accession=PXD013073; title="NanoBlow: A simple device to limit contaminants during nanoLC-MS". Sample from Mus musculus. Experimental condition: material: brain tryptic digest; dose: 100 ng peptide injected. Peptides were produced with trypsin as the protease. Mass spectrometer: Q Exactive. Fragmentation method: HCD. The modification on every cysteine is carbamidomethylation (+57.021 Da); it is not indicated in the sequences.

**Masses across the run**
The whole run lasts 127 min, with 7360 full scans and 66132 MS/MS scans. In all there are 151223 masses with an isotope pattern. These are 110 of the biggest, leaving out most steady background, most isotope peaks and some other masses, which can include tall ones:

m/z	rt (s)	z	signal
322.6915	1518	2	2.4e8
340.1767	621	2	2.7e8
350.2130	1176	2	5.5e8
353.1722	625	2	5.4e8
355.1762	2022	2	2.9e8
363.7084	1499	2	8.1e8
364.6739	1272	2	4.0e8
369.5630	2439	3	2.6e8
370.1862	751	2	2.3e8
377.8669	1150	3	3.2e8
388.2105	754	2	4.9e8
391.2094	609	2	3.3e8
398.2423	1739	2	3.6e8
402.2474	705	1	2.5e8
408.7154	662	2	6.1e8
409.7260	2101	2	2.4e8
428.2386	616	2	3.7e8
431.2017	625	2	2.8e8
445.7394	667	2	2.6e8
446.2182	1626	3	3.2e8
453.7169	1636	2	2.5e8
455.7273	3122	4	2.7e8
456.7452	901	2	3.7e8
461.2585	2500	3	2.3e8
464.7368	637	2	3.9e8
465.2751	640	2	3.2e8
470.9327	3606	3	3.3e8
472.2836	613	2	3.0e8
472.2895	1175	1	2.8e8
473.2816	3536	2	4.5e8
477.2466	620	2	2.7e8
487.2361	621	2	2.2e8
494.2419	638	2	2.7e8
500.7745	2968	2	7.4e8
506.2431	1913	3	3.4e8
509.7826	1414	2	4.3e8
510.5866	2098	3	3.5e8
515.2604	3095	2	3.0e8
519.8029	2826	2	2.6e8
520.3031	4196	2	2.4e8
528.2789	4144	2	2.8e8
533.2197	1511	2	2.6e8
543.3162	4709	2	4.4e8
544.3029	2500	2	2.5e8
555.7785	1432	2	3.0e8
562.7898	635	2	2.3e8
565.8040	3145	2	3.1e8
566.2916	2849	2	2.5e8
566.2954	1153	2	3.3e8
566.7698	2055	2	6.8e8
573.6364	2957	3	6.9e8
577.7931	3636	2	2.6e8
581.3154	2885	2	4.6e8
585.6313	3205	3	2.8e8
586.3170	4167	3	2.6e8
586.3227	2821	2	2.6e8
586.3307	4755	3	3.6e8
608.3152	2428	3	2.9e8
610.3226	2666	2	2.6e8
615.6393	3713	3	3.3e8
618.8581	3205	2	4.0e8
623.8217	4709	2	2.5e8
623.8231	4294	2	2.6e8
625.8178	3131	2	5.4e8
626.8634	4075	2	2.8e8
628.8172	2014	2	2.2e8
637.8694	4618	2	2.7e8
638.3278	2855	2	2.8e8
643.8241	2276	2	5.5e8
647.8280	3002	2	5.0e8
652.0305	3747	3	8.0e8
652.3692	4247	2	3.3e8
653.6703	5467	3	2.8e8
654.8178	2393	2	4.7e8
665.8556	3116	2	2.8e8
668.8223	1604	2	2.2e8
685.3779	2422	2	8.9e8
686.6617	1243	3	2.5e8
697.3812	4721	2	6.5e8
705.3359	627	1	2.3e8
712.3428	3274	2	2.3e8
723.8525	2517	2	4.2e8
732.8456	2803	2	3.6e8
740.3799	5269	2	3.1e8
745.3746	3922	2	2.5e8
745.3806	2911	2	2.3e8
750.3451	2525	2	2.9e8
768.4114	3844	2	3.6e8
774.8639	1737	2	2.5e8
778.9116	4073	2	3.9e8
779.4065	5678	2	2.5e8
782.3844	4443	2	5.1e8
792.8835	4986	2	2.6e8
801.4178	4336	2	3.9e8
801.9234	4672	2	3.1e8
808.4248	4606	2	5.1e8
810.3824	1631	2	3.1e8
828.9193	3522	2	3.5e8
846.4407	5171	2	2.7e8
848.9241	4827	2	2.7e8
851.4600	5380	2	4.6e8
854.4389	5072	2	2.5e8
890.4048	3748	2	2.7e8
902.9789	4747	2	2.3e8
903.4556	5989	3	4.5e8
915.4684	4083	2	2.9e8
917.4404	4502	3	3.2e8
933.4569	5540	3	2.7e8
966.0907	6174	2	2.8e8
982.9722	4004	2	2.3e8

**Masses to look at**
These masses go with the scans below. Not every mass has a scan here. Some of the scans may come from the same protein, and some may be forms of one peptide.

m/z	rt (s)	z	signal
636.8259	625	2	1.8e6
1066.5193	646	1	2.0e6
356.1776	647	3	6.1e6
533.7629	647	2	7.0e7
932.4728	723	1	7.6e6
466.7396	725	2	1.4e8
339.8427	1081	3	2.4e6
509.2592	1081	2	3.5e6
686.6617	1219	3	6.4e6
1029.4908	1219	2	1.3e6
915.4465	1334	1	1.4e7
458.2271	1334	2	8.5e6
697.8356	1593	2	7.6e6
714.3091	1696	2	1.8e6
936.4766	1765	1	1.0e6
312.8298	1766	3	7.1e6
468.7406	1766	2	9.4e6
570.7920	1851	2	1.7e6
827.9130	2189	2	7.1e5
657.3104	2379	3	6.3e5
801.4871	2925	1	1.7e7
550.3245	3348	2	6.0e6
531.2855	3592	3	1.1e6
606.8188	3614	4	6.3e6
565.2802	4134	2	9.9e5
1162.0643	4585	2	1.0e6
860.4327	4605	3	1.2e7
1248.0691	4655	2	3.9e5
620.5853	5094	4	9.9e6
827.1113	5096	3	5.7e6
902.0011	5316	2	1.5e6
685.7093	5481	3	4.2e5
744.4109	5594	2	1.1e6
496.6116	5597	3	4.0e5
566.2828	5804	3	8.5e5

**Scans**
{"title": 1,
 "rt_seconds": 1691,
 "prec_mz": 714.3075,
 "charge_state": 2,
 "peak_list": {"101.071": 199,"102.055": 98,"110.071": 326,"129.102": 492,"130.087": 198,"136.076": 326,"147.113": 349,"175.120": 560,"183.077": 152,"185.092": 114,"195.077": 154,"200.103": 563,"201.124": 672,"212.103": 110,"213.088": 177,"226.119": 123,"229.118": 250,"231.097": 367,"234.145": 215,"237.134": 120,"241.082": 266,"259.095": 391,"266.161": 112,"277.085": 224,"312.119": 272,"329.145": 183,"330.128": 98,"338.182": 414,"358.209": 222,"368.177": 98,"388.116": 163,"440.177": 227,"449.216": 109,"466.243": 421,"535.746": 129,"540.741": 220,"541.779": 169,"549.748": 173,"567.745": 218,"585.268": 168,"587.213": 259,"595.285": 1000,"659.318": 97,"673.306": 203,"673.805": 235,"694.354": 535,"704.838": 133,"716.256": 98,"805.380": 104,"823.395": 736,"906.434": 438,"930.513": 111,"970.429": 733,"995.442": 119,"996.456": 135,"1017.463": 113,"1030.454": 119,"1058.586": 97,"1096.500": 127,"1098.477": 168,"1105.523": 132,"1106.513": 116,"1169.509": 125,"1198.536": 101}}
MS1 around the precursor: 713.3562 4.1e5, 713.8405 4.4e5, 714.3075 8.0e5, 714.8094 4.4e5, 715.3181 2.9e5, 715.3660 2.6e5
Ranking: {"EEAQM(+15.99)EVEQYR": 0.99}
Protein: V-type proton ATPase subunit G 2 (Atp6v1g2, Q9WTT4)
What each peak is: 175.120 is y1+, 338.182 is y2+, 466.243 is y3+, 595.285 is y4+, 694.354 is y5+, 823.395 is y6+, 970.429 is y7+, 1098.477 is y8+, 549.748 is y8++, 1169.509 is y9+, 585.268 is y9++, 259.095 is b2+, 330.128 is b3+, 449.216 is y3-NH3+, 805.380 is y6-H2O+, 906.434 is y7-CH4SO+, 540.741 is y8-H2O++, 1105.523 is y9-CH4SO+, 241.082 is b2-H2O+, 312.119 is b3-H2O+, 440.177 is b4-H2O+, 587.213 is b5-H2O+, 716.256 is b6-H2O+, 102.055 is a1+, 231.097 is a2+, 200.103 is internal AQ, 201.124 is internal EV-CO, 229.118 is internal EV, 277.085 is internal M(+15.99)E, 329.145 is internal EAQ, 101.071 is imm(Q), 136.076 is imm(Y)

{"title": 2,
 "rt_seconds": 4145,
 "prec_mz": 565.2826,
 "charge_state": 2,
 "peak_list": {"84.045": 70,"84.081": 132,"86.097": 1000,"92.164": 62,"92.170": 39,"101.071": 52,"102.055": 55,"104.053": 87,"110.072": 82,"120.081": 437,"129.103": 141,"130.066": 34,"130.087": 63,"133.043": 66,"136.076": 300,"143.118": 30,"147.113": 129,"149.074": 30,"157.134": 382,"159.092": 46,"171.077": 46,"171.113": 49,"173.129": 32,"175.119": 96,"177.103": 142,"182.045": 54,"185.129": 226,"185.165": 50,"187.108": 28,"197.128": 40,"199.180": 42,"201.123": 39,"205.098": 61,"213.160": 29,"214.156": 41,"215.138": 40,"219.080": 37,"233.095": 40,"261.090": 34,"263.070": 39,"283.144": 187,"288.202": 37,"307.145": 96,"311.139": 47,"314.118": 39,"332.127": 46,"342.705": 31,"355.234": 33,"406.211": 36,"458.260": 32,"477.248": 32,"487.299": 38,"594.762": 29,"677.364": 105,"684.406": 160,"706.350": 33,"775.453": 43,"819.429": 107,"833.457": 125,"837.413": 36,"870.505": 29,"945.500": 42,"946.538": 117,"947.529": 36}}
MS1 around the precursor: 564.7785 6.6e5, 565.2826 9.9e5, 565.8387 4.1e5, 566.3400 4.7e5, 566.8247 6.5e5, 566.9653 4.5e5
Ranking: {"YFLEEMGIK": 0.90}
Protein: Vascular cell adhesion protein 1 (Vcam1, P29533)
What each peak is: 147.113 is y1+, 706.350 is y6+, 819.429 is y7+, 311.139 is b2+, 129.103 is y1-H2O+, 130.087 is y1-NH3+, 406.211 is b3-H2O+, 283.144 is a2+, 143.118 is internal GI-CO, 171.113 is internal GI, 233.095 is internal EM-CO, 261.090 is internal EM, 84.045 is imm(E-H2O), 84.081 is imm(K-NH3), 86.097 is imm(L/I), 102.055 is imm(E), 104.053 is imm(M), 120.081 is imm(F), 136.076 is imm(Y)

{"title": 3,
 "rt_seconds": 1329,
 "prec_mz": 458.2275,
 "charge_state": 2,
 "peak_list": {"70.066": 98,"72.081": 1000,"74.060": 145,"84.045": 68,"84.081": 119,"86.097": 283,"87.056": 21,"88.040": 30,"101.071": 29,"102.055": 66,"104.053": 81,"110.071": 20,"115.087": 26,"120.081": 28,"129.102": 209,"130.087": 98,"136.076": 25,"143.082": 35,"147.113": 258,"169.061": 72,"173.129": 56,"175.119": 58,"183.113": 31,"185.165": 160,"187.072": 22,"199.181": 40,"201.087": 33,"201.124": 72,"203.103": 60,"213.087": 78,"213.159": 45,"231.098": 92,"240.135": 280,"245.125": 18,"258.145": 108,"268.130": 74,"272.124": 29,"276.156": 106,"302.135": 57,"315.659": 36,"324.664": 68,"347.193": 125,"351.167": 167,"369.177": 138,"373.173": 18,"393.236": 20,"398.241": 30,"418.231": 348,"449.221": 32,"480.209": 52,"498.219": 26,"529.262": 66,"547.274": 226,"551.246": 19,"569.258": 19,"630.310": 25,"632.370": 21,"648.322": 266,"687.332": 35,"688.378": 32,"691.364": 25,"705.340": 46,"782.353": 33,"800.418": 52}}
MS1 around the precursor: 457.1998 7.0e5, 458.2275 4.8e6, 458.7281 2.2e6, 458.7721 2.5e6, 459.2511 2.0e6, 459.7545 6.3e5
Ranking: {"(-17.03)-QGVTEAAEK": 0.99}
Protein: Beta-synuclein (Sncb, Q91ZZ3) (or a close relative)
What each peak is: 147.113 is y1+, 276.156 is y2+, 347.193 is y3+, 418.231 is y4+, 547.274 is y5+, 648.322 is y6+, 324.664 is y6++, 169.061 is b2+, 268.130 is b3+, 369.177 is b4+, 498.219 is b5+, 569.258 is b6+, 129.102 is y1-H2O+, 130.087 is y1-NH3+, 258.145 is y2-H2O+, 529.262 is y5-H2O+, 630.310 is y6-H2O+, 315.659 is y6-H2O++, 351.167 is b4-H2O+, 480.209 is b5-H2O+, 551.246 is b6-H2O+, 84.045 is a1+, 240.135 is a3+, 449.221 is p-H2O++, 115.087 is internal AA-CO, 143.082 is internal AA, 173.129 is internal VT-CO, 183.113 is internal VT-H2O, 201.087 is internal EA, 201.124 is internal VT, 203.103 is internal TE-CO, 213.087 is internal TE-H2O, 231.098 is internal TE, 272.124 is internal EAA, 302.135 is internal TEA, 373.173 is internal TEAA, 72.081 is imm(V), 74.060 is imm(T), 84.081 is imm(K-NH3), 101.071 is imm(Q), 102.055 is imm(E)

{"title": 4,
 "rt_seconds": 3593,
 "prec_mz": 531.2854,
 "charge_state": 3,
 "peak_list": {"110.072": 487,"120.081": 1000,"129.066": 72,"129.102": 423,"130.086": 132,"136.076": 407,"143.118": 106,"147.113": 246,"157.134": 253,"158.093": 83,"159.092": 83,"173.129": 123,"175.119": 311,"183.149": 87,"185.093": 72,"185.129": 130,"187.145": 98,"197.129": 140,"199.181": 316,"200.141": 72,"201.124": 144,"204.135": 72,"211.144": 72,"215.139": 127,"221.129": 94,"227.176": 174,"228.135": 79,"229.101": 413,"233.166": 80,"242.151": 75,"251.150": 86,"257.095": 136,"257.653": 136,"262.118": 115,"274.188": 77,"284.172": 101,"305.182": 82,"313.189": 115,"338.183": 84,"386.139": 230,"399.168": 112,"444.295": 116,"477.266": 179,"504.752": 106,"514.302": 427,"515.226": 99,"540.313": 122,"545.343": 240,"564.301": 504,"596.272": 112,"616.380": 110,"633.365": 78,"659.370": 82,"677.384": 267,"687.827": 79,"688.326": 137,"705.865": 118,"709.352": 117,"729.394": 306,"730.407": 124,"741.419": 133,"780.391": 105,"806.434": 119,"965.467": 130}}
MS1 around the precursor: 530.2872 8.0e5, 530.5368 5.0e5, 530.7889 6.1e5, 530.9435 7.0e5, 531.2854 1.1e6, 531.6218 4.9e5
Ranking: {"SHLEELAAGGIPIER": 0.98}
Protein: Tuberin (Tsc2, Q61037)
What each peak is: 175.119 is y1+, 514.302 is y4+, 257.653 is y4++, 741.419 is y7+, 338.183 is b3+, 596.272 is b5+, 709.352 is b6+, 780.391 is b7+, 965.467 is b10+, 158.093 is y1-NH3+, 110.072 is imm(H)

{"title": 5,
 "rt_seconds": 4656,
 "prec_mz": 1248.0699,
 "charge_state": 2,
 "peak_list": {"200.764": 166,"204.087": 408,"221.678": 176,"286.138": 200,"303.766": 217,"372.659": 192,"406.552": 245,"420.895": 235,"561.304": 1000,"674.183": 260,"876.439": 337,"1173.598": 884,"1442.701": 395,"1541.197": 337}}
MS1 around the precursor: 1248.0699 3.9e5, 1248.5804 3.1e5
Ranking: {"DAVSQALDGYNGTIM(+15.99)CYGQTGAGK isolated at M+2": 0.40, "DAVSQALDGYN(+0.98)GTIM(+15.99)CYGQTGAGK isolated at M+1": 0.10}
The extra dalton could be deamidation or an isotope peak.
Protein: Kinesin-like protein KIF9 (Kif9, Q9WV04), if the peptide is right
What each peak is for the first candidate: 561.304 is y6+, 286.138 is b3+

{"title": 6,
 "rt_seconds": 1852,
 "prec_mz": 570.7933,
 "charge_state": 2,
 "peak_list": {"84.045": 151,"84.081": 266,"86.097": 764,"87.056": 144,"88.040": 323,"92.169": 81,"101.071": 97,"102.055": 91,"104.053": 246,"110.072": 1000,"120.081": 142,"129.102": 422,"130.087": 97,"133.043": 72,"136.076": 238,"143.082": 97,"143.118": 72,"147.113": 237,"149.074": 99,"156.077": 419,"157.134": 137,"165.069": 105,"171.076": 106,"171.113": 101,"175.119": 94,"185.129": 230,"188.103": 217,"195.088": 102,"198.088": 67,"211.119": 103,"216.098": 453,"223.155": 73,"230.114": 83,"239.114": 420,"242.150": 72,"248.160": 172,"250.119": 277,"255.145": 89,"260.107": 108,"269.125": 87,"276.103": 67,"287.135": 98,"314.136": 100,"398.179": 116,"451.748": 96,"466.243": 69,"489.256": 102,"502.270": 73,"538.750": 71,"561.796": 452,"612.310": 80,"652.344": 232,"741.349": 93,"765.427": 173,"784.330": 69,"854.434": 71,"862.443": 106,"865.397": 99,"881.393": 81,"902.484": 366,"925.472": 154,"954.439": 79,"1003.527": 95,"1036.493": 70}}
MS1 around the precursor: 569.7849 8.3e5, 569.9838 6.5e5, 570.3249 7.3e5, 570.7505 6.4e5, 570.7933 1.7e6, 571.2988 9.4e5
Ranking: {"HTHLSVSFGR": 0.90}
Protein: Immunoglobulin superfamily member 8 (Igsf8, Q8R366)
What each peak is: 175.119 is y1+, 466.243 is y4+, 652.344 is y6+, 765.427 is y7+, 902.484 is y8+, 451.748 is y8++, 1003.527 is y9+, 502.270 is y9++, 239.114 is b2+, 489.256 is b4+, 211.119 is a2+, 561.796 is p-H2O++, 86.097 is imm(L/I), 110.072 is imm(H), 120.081 is imm(F)

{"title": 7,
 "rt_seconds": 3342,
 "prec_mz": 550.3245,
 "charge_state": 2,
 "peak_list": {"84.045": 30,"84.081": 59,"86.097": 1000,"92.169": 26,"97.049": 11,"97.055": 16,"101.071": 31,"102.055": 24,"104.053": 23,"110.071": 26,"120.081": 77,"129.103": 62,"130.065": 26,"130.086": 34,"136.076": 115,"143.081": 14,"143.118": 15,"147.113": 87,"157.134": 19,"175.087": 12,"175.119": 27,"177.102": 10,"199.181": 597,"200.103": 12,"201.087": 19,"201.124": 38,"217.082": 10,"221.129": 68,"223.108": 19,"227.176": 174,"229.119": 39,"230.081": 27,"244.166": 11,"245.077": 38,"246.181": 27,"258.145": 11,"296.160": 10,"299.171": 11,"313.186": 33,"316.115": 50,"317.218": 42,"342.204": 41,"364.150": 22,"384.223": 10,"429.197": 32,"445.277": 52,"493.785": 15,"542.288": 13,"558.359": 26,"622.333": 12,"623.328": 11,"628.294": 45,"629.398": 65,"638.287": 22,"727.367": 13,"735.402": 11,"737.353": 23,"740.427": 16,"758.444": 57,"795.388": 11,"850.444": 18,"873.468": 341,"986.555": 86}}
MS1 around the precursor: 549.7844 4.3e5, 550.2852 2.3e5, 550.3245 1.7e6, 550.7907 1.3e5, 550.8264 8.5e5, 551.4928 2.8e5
Ranking: {"LLDEAIQAVK": 0.99}
Protein: Vacuolar protein sorting-associated protein 35 (Vps35, Q9EQH3)
What each peak is: 147.113 is y1+, 246.181 is y2+, 317.218 is y3+, 445.277 is y4+, 558.359 is y5+, 629.398 is y6+, 758.444 is y7+, 873.468 is y8+, 986.555 is y9+, 493.785 is y9++, 227.176 is b2+, 342.204 is b3+, 542.288 is b5+, 129.103 is y1-H2O+, 130.086 is y1-NH3+, 740.427 is y7-H2O+, 199.181 is a2+, 200.103 is internal QA, 201.087 is internal EA, 201.124 is internal LD-CO, 217.082 is internal DE-CO, 229.119 is internal LD, 245.077 is internal DE, 299.171 is internal QAV, 313.186 is internal AIQ, 316.115 is internal DEA, 384.223 is internal AIQA, 429.197 is internal LDEA, 84.045 is imm(E-H2O), 84.081 is imm(K-NH3), 86.097 is imm(L/I), 101.071 is imm(Q), 102.055 is imm(E)

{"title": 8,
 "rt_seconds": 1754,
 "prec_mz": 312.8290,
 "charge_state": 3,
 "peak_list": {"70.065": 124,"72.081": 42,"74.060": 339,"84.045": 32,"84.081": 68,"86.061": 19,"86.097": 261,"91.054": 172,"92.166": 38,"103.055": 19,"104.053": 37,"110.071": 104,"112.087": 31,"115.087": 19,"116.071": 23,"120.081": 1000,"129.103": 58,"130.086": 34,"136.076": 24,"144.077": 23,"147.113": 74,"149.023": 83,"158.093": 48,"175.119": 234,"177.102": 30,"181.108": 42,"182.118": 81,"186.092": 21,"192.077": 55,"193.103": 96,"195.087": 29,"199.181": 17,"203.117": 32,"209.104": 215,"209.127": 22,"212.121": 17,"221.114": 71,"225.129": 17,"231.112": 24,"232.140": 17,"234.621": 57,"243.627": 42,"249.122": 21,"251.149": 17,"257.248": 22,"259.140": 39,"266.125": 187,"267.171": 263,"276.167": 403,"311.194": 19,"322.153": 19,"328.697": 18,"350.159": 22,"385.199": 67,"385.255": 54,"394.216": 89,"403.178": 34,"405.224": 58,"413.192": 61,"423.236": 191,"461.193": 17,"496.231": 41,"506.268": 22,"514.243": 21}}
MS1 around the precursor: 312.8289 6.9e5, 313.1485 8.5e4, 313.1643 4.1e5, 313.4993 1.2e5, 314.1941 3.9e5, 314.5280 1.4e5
Ranking: {"AHGFTFTR": 0.99}
Protein: Pyruvate dehydrogenase E1 component subunit alpha, somatic form, mitochondrial (Pdha1, P35486)
What each peak is: 175.119 is y1+, 276.167 is y2+, 423.236 is y3+, 212.121 is y3++, 209.104 is b2+, 266.125 is b3+, 413.192 is b4+, 514.243 is b5+, 158.093 is y1-NH3+, 259.140 is y2-NH3+, 405.224 is y3-H2O+, 203.117 is y3-H2O++, 506.268 is y4-H2O+, 496.231 is b5-H2O+, 322.153 is b6-H2O++, 181.108 is a2+, 385.199 is a4+, 195.087 is internal HG, 231.112 is internal FT-H2O, 249.122 is internal FT, 74.060 is imm(T), 110.071 is imm(H), 112.087 is imm(R-NH3), 120.081 is imm(F)

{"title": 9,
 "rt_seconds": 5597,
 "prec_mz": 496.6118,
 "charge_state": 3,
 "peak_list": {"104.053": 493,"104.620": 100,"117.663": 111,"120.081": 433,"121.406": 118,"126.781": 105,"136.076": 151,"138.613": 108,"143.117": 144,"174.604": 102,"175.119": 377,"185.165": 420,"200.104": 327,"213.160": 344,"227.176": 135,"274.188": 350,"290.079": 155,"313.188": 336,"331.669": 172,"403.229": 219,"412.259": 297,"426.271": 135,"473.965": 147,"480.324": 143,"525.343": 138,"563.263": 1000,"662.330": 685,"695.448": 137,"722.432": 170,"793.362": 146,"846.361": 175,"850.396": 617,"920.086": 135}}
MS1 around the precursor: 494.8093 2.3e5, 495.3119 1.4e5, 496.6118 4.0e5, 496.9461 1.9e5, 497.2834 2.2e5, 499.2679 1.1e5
Ranking: {"VLAQLLGMVCEVR": 0.99}
Protein: V-type proton ATPase subunit G 2 (Atp6v1g2, Q9WTT4)
What each peak is: 175.119 is y1+, 274.188 is y2+, 403.229 is y3+, 563.263 is y4+, 662.330 is y5+, 331.669 is y5++, 793.362 is y6+, 850.396 is y7+, 213.160 is b2+, 412.259 is b4+, 525.343 is b5+, 695.448 is b7+, 185.165 is a2+, 200.104 is internal AQ, 227.176 is internal LL, 290.079 is internal CE, 313.188 is internal LAQ, 426.271 is internal LAQL, 104.053 is imm(M)

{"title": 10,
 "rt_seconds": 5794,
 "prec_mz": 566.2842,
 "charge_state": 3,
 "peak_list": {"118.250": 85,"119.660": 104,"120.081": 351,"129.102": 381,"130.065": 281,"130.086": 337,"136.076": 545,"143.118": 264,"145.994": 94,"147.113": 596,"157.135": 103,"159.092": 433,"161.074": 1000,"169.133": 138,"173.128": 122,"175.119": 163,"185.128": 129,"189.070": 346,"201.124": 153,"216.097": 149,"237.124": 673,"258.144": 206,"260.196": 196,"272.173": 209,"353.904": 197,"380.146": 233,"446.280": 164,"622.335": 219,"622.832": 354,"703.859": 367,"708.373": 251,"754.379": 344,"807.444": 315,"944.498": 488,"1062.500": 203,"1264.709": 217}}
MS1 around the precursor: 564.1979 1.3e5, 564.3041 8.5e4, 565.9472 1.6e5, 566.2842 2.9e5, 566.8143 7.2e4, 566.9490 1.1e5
Ranking: unassigned

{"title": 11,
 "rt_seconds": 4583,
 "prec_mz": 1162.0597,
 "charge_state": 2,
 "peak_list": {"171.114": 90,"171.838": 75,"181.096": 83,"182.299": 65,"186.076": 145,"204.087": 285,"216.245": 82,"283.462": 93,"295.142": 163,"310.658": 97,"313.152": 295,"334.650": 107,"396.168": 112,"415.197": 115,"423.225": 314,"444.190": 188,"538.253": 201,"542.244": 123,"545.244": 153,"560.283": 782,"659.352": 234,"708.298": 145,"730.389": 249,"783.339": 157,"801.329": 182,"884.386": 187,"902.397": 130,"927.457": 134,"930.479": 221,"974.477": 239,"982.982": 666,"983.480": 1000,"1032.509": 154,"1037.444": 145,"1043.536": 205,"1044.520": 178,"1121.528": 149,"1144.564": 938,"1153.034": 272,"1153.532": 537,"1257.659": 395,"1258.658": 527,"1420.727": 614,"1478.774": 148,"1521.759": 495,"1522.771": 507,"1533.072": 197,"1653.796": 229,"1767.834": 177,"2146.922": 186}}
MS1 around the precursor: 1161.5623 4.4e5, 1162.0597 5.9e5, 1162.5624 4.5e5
Ranking: {"ELDPTNMTYITNQAAVHFEK isolated at M+1": 0.90}
Protein: Stress-induced-phosphoprotein 1 (Stip1, Q60864)
What each peak is: 423.225 is y3+, 560.283 is y4+, 659.352 is y5+, 730.389 is y6+, 1043.536 is y9+, 1144.564 is y10+, 1257.659 is y11+, 1420.727 is y12+, 1521.759 is y13+, 982.982 is y17++, 902.397 is b8+, 974.477 is y17-NH3++, 538.253 is b5-H2O+, 783.339 is b7-H2O+, 884.386 is b8-H2O+, 1153.034 is p-NH3++, 171.114 is internal AV, 295.142 is internal PTN-H2O, 313.152 is internal PTN, 415.197 is internal TNQA, 444.190 is internal PTNM, 983.480 is y17++ 13C, 1153.532 is p-NH3++ 13C, 1258.658 is y11+ 13C, 1522.771 is y13+ 13C

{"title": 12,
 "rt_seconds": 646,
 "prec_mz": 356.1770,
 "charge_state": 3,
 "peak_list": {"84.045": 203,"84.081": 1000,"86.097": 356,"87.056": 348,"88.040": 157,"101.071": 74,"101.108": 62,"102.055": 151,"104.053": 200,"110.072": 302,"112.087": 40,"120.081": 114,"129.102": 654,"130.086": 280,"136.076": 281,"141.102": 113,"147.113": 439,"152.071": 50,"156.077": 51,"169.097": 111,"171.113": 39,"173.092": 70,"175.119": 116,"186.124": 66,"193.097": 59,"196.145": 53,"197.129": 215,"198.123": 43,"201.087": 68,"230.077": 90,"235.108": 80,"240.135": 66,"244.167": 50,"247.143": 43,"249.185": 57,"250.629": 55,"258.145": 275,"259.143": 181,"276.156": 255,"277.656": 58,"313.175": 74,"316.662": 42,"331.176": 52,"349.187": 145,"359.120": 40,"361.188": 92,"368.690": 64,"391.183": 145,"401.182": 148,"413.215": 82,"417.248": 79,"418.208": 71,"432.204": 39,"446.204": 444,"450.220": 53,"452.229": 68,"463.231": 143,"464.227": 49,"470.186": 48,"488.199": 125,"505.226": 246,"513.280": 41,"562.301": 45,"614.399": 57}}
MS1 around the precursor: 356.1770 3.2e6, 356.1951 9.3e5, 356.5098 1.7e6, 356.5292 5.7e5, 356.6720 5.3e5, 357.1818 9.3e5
Ranking: {"KGYNVNDEK": 0.99}
Protein: Brain acid soluble protein 1 (Basp1, Q91XV3)
What each peak is: 147.113 is y1+, 276.156 is y2+, 391.183 is y3+, 505.226 is y4+, 186.124 is b2+, 349.187 is b3+, 463.231 is b4+, 562.301 is b5+, 129.102 is y1-H2O+, 130.086 is y1-NH3+, 258.145 is y2-H2O+, 488.199 is y4-NH3+, 169.097 is b2-NH3+, 331.176 is b3-H2O+, 446.204 is b4-NH3+, 101.108 is a1+, 359.120 is internal NDE, 84.045 is imm(E-H2O), 84.081 is imm(K-NH3), 87.056 is imm(N), 88.040 is imm(D), 102.055 is imm(E), 136.076 is imm(Y)

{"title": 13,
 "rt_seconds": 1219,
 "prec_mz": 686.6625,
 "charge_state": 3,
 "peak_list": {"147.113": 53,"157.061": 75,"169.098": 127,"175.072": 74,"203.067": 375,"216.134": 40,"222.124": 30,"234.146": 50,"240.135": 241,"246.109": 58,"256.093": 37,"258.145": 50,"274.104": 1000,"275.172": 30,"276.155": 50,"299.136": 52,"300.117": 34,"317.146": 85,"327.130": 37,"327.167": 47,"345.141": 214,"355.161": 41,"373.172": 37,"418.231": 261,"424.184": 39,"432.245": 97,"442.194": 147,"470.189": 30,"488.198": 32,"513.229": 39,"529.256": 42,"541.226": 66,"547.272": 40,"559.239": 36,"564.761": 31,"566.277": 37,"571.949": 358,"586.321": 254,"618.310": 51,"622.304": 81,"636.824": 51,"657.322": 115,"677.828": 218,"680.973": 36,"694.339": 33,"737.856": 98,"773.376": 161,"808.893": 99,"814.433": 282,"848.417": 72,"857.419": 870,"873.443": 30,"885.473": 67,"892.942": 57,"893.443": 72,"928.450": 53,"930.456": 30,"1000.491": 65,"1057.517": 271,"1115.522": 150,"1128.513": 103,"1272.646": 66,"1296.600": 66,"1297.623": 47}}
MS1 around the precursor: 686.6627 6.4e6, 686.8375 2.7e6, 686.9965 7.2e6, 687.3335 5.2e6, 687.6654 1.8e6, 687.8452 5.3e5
Ranking: {"SDAAPAASDSKPSSAEPAPSSK": 0.99}
Protein: Brain acid soluble protein 1 (Basp1, Q91XV3)
What each peak is: 147.113 is y1+, 234.146 is y2+, 418.231 is y4+, 586.321 is y6+, 1057.517 is y11+, 1272.646 is y13+, 636.824 is y13++, 694.339 is y14++, 737.856 is y15++, 773.376 is y16++, 808.893 is y17++, 857.419 is y18++, 892.942 is y19++, 928.450 is y20++, 203.067 is b2+, 274.104 is b3+, 345.141 is b4+, 442.194 is b5+, 513.229 is b6+, 216.134 is y2-H2O+, 848.417 is y18-H2O++, 256.093 is b3-H2O+, 327.130 is b4-H2O+, 424.184 is b5-H2O+, 175.072 is a2+, 246.109 is a3+, 317.146 is a4+, 169.098 is internal AP, 240.135 is internal AAP, 327.167 is internal PAAS, 355.161 is internal DAAP, 893.443 is y19++ 13C
Likely co-fragmented peptide: EKDDAPVADGVEK (2+), giving 258.145 is b2+, 276.155 is y2+, 373.172 is b3+, 432.245 is y4+, 488.198 is b4+, 547.272 is y5+, 559.239 is b5+, 618.310 is y6+, 814.433 is y8+, 885.473 is y9+, 1000.491 is y10+, 1115.522 is y11+

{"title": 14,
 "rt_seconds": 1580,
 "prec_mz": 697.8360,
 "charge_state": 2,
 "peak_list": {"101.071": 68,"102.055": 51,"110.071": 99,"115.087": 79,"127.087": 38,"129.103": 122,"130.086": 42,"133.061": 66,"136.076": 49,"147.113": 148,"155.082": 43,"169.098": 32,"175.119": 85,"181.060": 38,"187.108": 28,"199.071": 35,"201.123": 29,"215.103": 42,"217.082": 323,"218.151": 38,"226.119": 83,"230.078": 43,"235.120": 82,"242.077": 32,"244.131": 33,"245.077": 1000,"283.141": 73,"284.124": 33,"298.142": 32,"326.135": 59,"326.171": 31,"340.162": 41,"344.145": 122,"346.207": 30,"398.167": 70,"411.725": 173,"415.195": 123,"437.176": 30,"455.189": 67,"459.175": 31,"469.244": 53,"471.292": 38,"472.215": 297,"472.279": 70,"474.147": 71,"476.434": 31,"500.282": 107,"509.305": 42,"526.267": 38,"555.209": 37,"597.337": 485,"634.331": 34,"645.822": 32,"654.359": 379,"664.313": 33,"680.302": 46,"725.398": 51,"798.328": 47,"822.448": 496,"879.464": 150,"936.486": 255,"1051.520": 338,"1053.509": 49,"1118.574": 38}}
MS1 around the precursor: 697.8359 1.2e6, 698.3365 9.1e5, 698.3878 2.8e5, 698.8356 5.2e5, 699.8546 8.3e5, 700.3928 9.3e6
Ranking: {"DEVDGGPAGPPGGAAK": 0.99}
Protein: Cell cycle control protein 50A (Tmem30a, Q8VEK0)
What each peak is: 147.113 is y1+, 218.151 is y2+, 346.207 is y4+, 500.282 is y6+, 597.337 is y7+, 654.359 is y8+, 725.398 is y9+, 822.448 is y10+, 411.725 is y10++, 879.464 is y11+, 936.486 is y12+, 1051.520 is y13+, 526.267 is y13++, 245.077 is b2+, 344.145 is b3+, 459.175 is b4+, 798.328 is b9+, 129.103 is y1-H2O+, 130.086 is y1-NH3+, 201.123 is y2-NH3+, 326.135 is b3-H2O+, 555.209 is b6-H2O+, 217.082 is a2+, 127.087 is internal GP-CO, 155.082 is internal GP, 169.098 is internal PA, 187.108 is internal VD-CO, 215.103 is internal VD, 226.119 is internal GPA, 230.078 is internal DGG, 283.141 is internal GGPA, 102.055 is imm(E)

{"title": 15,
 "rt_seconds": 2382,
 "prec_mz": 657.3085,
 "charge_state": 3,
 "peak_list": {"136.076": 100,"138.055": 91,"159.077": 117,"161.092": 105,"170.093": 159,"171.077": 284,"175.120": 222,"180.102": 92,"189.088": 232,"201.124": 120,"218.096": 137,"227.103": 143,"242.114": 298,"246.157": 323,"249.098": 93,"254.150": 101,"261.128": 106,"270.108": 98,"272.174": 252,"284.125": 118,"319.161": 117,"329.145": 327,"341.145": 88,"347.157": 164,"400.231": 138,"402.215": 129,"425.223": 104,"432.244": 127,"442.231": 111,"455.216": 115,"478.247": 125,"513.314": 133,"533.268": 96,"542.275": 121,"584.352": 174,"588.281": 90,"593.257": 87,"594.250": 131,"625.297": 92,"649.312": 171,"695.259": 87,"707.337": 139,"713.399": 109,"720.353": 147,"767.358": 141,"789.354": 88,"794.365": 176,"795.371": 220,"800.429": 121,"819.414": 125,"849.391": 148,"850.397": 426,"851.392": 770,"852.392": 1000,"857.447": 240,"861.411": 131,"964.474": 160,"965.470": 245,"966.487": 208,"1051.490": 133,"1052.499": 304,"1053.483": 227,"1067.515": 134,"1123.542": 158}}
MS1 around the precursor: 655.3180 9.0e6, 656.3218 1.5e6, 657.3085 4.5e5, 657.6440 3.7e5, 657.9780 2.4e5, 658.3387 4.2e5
Ranking: {"ASEQEEVGGPEGSEALQPR": 0.99}
Protein: Nucleolar protein 3 (Nol3, Q9D1X0)
What each peak is: 175.120 is y1+, 272.174 is y2+, 400.231 is y3+, 513.314 is y4+, 584.352 is y5+, 713.399 is y6+, 800.429 is y7+, 857.447 is y8+, 542.275 is y10++, 159.077 is b2+, 533.268 is y10-H2O++, 1123.542 is y11-NH3+, 270.108 is b3-H2O+

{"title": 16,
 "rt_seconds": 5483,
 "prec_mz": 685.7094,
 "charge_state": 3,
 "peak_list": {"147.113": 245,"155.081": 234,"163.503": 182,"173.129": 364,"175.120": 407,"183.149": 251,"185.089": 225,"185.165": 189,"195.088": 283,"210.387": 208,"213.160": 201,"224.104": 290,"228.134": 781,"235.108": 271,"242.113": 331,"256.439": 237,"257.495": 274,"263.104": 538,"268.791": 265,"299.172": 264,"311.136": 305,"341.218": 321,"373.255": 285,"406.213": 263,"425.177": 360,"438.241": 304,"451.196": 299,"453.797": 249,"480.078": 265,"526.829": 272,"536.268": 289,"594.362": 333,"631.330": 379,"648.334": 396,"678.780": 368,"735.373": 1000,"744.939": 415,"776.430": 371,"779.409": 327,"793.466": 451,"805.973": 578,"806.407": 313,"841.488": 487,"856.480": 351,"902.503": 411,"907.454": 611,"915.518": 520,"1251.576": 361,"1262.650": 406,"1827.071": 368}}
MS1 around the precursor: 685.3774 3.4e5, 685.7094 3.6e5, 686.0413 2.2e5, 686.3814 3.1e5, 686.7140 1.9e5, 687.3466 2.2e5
Ranking: {"AAGPGNLVLPGSLTASLECVK isolated at M+1": 0.90}
Protein: APC membrane recruitment protein 2 (Amer2, Q8CCJ4)
What each peak is: 147.113 is y1+, 406.213 is y3+, 648.334 is y5+, 735.373 is y6+, 806.407 is y7+, 907.454 is y8+, 631.330 is y12++, 793.466 is b9+, 451.196 is b6-NH3+, 776.430 is b9-NH3+, 224.104 is internal PGS-H2O, 242.113 is internal PGS, 594.362 is internal PGNLVL

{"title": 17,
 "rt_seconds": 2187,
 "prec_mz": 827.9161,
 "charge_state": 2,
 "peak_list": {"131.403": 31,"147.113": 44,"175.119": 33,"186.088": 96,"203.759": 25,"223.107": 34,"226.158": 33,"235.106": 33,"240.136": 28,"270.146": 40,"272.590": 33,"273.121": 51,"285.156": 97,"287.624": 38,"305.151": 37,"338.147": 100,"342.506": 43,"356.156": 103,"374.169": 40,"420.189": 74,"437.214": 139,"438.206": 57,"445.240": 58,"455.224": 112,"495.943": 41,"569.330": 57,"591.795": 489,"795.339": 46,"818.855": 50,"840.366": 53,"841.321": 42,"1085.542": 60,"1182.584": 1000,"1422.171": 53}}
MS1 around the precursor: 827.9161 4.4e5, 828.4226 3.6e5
Ranking: {"GQSTVPPCTASPEPVK": 0.90}
Protein: Microtubule-associated protein 4 (Map4, P27546)
What each peak is: 147.113 is y1+, 569.330 is y5+, 1085.542 is y10+, 1182.584 is y11+, 591.795 is y11++, 186.088 is b2+, 273.121 is b3+, 374.169 is b4+, 356.156 is b4-H2O+, 455.224 is b5-H2O+

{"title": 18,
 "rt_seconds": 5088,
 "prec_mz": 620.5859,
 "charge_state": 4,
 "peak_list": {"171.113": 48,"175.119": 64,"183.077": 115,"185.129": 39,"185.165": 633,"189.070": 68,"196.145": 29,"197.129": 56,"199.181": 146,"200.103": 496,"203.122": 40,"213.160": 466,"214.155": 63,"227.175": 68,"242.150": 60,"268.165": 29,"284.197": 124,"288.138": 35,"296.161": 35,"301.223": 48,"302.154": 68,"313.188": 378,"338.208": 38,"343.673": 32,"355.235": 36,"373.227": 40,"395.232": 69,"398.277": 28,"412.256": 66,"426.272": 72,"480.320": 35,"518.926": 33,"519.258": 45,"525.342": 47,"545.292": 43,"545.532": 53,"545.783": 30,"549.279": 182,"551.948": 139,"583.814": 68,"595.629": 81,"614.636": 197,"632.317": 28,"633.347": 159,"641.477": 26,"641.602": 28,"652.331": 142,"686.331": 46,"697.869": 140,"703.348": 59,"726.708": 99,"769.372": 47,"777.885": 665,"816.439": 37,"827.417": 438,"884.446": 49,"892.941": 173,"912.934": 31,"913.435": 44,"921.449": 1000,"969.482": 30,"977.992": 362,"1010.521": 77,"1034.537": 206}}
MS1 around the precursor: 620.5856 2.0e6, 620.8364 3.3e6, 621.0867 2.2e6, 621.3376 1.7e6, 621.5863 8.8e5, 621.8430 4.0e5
Against scan 9, this peptide measures about 991.50 Da heavier. Shared peaks include that scan's b2+, b4+, b5+ and y1+. Moved by the same mass, divided by the ion's charge: scan 9's y5++ to 827.417 (y13++ here).
Ranking: {"VLAQLLGMVCEVRPQVHPNYR": 0.99}
Protein: V-type proton ATPase subunit G 2 (Atp6v1g2, Q9WTT4)
What each peak is: 175.119 is y1+, 549.279 is y4+, 343.673 is y5++, 1010.521 is y8+, 583.814 is y9++, 633.347 is y10++, 697.869 is y11++, 777.885 is y12++, 518.926 is y12+++, 827.417 is y13++, 551.948 is y13+++, 892.941 is y14++, 595.629 is y14+++, 921.449 is y15++, 614.636 is y15+++, 977.992 is y16++, 652.331 is y16+++, 1034.537 is y17++, 213.160 is b2+, 284.197 is b3+, 412.256 is b4+, 525.342 is b5+, 769.372 is y12-NH3++, 912.934 is y15-NH3++, 969.482 is y16-NH3++, 395.232 is b4-NH3+, 185.165 is a2+, 171.113 is internal LG, 185.129 is internal LA, 189.070 is internal GM, 199.181 is internal LL-CO, 200.103 is internal AQ, 214.155 is internal QL-CO, 227.175 is internal LL, 242.150 is internal QL, 288.138 is internal GMV, 302.154 is internal LGM, 313.188 is internal LAQ, 355.235 is internal QLL, 426.272 is internal LAQL, 519.258 is y12+++ 13C, 913.435 is y15-NH3++ 13C

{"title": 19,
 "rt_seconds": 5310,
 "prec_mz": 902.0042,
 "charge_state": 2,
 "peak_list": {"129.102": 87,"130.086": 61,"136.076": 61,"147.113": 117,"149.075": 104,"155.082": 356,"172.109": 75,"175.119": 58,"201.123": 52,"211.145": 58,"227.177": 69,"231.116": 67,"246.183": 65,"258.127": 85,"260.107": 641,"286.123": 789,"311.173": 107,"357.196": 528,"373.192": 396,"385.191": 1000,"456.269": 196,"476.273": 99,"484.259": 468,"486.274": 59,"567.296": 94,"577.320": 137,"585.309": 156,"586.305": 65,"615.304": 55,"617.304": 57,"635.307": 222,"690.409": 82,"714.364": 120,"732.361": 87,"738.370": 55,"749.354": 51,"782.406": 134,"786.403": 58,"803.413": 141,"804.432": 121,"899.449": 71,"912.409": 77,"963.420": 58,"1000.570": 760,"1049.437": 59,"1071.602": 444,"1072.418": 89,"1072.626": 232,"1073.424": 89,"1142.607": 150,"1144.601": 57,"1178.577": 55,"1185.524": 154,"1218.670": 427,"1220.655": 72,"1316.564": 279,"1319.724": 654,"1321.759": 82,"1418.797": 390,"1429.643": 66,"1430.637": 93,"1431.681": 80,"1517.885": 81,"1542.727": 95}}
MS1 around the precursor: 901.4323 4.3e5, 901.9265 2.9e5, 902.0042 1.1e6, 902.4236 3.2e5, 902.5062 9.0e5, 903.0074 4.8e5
Ranking: {"PGMVVTFAPVNITTEVK": 0.99}
Protein: Elongation factor 1-alpha 2 (Eef1a2, P62631)
What each peak is: 147.113 is y1+, 246.183 is y2+, 476.273 is y4+, 577.320 is y5+, 690.409 is y6+, 1000.570 is y9+, 1071.602 is y10+, 1218.670 is y11+, 1319.724 is y12+, 1418.797 is y13+, 155.082 is b2+, 286.123 is b3+, 385.191 is b4+, 484.259 is b5+, 585.309 is b6+, 803.413 is b8+, 129.102 is y1-H2O+, 130.086 is y1-NH3+, 567.296 is b6-H2O+, 714.364 is b7-H2O+, 258.127 is a3+, 357.196 is a4+, 456.269 is a5+, 201.123 is internal VT, 231.116 is internal MV, 311.173 is internal PVN

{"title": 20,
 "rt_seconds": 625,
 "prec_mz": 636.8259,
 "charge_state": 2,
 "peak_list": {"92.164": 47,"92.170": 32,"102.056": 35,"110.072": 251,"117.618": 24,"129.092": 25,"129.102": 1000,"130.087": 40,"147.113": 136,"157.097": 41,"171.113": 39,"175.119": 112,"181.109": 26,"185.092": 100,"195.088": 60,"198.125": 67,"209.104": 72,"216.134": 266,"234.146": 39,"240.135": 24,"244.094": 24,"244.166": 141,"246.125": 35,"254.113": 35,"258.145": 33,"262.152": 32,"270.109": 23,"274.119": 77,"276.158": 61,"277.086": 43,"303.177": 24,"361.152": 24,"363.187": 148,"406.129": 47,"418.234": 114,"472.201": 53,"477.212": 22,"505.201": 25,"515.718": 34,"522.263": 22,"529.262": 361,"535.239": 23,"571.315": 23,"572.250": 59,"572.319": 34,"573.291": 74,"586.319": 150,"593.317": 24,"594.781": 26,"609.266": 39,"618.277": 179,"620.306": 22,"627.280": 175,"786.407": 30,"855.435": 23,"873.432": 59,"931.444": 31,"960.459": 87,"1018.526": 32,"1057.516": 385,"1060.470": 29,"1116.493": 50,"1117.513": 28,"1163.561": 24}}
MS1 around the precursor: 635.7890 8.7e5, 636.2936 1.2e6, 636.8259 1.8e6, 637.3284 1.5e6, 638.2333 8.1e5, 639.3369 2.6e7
Against scan 13, the neutral mass is about 785.33 Da lighter. Shared peaks include that scan's y1+, y2+, y4+, y6+ and y11+.
Ranking: {"SKPSSAEPAPSSK": 0.99}
Protein: Brain acid soluble protein 1 (Basp1, Q91XV3)
What each peak is: 147.113 is y1+, 234.146 is y2+, 418.234 is y4+, 586.319 is y6+, 786.407 is y8+, 873.432 is y9+, 960.459 is y10+, 1057.516 is y11+, 529.262 is y11++, 593.317 is y12++, 216.134 is b2+, 855.435 is b9+, 129.102 is y1-H2O+, 130.087 is y1-NH3+, 198.125 is b2-H2O+, 472.201 is internal PSSAE, 102.056 is imm(E)

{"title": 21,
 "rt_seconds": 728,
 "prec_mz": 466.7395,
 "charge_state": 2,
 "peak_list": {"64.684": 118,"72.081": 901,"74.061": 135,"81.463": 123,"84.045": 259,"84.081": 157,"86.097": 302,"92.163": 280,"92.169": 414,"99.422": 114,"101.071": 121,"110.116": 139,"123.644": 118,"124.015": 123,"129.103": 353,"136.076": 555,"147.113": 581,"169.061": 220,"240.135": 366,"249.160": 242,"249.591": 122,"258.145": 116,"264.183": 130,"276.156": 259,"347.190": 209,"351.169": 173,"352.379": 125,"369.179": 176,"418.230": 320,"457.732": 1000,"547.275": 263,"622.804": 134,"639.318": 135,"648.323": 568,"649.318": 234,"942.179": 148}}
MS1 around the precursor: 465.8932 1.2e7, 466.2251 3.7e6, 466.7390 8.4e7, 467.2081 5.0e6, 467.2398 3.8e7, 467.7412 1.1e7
Compared with scan 3, this peptide measures about 17.02 Da heavier. Recurring here: scan 3's y1+, y2+, y3+, y4+, y5+ and y6+.
Ranking: {"QGVTEAAEK": 0.99}
Protein: Beta-synuclein (Sncb, Q91ZZ3) (or a close relative)
What each peak is: 147.113 is y1+, 276.156 is y2+, 347.190 is y3+, 418.230 is y4+, 547.275 is y5+, 648.323 is y6+, 129.103 is y1-H2O+, 258.145 is y2-H2O+, 169.061 is b2-NH3+, 369.179 is b4-NH3+, 639.318 is b7-H2O+, 101.071 is a1+, 457.732 is p-H2O++, 72.081 is imm(V), 74.061 is imm(T), 84.045 is imm(E-H2O), 84.081 is imm(K-NH3)

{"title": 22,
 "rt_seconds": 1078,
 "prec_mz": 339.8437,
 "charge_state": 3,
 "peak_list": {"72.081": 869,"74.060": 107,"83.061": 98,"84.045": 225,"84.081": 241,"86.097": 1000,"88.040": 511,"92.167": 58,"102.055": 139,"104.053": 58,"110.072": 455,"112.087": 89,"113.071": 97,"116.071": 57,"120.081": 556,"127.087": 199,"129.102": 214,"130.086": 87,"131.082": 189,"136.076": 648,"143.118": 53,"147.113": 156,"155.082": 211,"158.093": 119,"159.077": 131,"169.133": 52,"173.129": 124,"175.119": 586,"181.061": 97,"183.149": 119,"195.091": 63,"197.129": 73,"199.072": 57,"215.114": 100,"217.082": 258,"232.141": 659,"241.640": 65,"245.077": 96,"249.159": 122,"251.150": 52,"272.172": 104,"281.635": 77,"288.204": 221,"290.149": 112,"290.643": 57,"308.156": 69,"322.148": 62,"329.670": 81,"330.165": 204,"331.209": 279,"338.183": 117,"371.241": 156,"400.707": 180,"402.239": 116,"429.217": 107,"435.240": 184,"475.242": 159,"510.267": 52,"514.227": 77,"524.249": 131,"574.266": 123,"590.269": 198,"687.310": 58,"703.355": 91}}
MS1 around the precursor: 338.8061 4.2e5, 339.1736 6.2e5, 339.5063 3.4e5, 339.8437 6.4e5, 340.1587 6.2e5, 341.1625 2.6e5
Ranking: {"SLHGEYVGR": 0.99}
Protein: Sodium-driven chloride bicarbonate exchanger (Slc4a10, Q5DTL9)
What each peak is: 175.119 is y1+, 232.141 is y2+, 331.209 is y3+, 338.183 is b3+, 524.249 is b5+, 687.310 is b6+, 158.093 is y1-NH3+, 215.114 is y2-NH3+, 173.129 is a2+, 251.150 is internal LH, 72.081 is imm(V), 84.045 is imm(E-H2O), 86.097 is imm(L/I), 102.055 is imm(E), 110.072 is imm(H), 112.087 is imm(R-NH3), 136.076 is imm(Y)

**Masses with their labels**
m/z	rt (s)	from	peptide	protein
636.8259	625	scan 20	SKPSSAEPAPSSK	Basp1
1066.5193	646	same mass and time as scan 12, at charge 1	KGYNVNDEK	Basp1
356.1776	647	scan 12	KGYNVNDEK	Basp1
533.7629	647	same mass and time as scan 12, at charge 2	KGYNVNDEK	Basp1
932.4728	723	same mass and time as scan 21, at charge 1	QGVTEAAEK	Sncb (or a close relative)
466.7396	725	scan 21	QGVTEAAEK	Sncb (or a close relative)
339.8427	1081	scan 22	SLHGEYVGR	Slc4a10
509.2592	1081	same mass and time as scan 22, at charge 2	SLHGEYVGR	Slc4a10
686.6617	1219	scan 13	SDAAPAASDSKPSSAEPAPSSK	Basp1
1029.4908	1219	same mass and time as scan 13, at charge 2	SDAAPAASDSKPSSAEPAPSSK	Basp1
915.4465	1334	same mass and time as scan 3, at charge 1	(-17.03)-QGVTEAAEK	Sncb (or a close relative)
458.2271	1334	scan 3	(-17.03)-QGVTEAAEK	Sncb (or a close relative)
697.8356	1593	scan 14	DEVDGGPAGPPGGAAK	Tmem30a
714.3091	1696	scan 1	EEAQM(+15.99)EVEQYR	Atp6v1g2
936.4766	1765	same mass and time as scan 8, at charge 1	AHGFTFTR	Pdha1
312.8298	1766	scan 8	AHGFTFTR	Pdha1
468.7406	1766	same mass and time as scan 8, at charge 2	AHGFTFTR	Pdha1
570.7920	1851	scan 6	HTHLSVSFGR	Igsf8
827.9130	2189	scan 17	GQSTVPPCTASPEPVK	Map4
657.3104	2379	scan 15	ASEQEEVGGPEGSEALQPR	Nol3
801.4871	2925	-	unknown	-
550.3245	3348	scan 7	LLDEAIQAVK	Vps35
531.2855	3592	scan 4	SHLEELAAGGIPIER	Tsc2
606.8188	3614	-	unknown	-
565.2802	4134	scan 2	YFLEEMGIK	Vcam1
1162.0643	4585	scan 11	ELDPTNMTYITNQAAVHFEK isolated at M+1	Stip1
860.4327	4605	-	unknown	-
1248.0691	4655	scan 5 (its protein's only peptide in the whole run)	DAVSQALDGYNGTIM(+15.99)CYGQTGAGK isolated at M+2 (only a guess)	Kif9, if the peptide is right (rests on one peptide)
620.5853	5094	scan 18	VLAQLLGMVCEVRPQVHPNYR	Atp6v1g2
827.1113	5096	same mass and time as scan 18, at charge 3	VLAQLLGMVCEVRPQVHPNYR	Atp6v1g2
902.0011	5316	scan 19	PGMVVTFAPVNITTEVK	Eef1a2
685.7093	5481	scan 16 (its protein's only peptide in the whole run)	AAGPGNLVLPGSLTASLECVK isolated at M+1	Amer2 (rests on one peptide)
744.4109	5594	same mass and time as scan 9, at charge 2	VLAQLLGMVCEVR	Atp6v1g2
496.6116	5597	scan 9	VLAQLLGMVCEVR	Atp6v1g2
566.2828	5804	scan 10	unknown	-

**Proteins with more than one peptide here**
- Scans 1, 9 and 18: 3 peptides of V-type proton ATPase subunit G 2 (Atp6v1g2, Q9WTT4). These scans cover residues 38-48 and 95-115 of its 118 residues.
- Scans 12, 13 and 20: 3 peptides of Brain acid soluble protein 1 (Basp1, Q91XV3). These scans cover residues 10-18 and 160-181 of its 226 residues.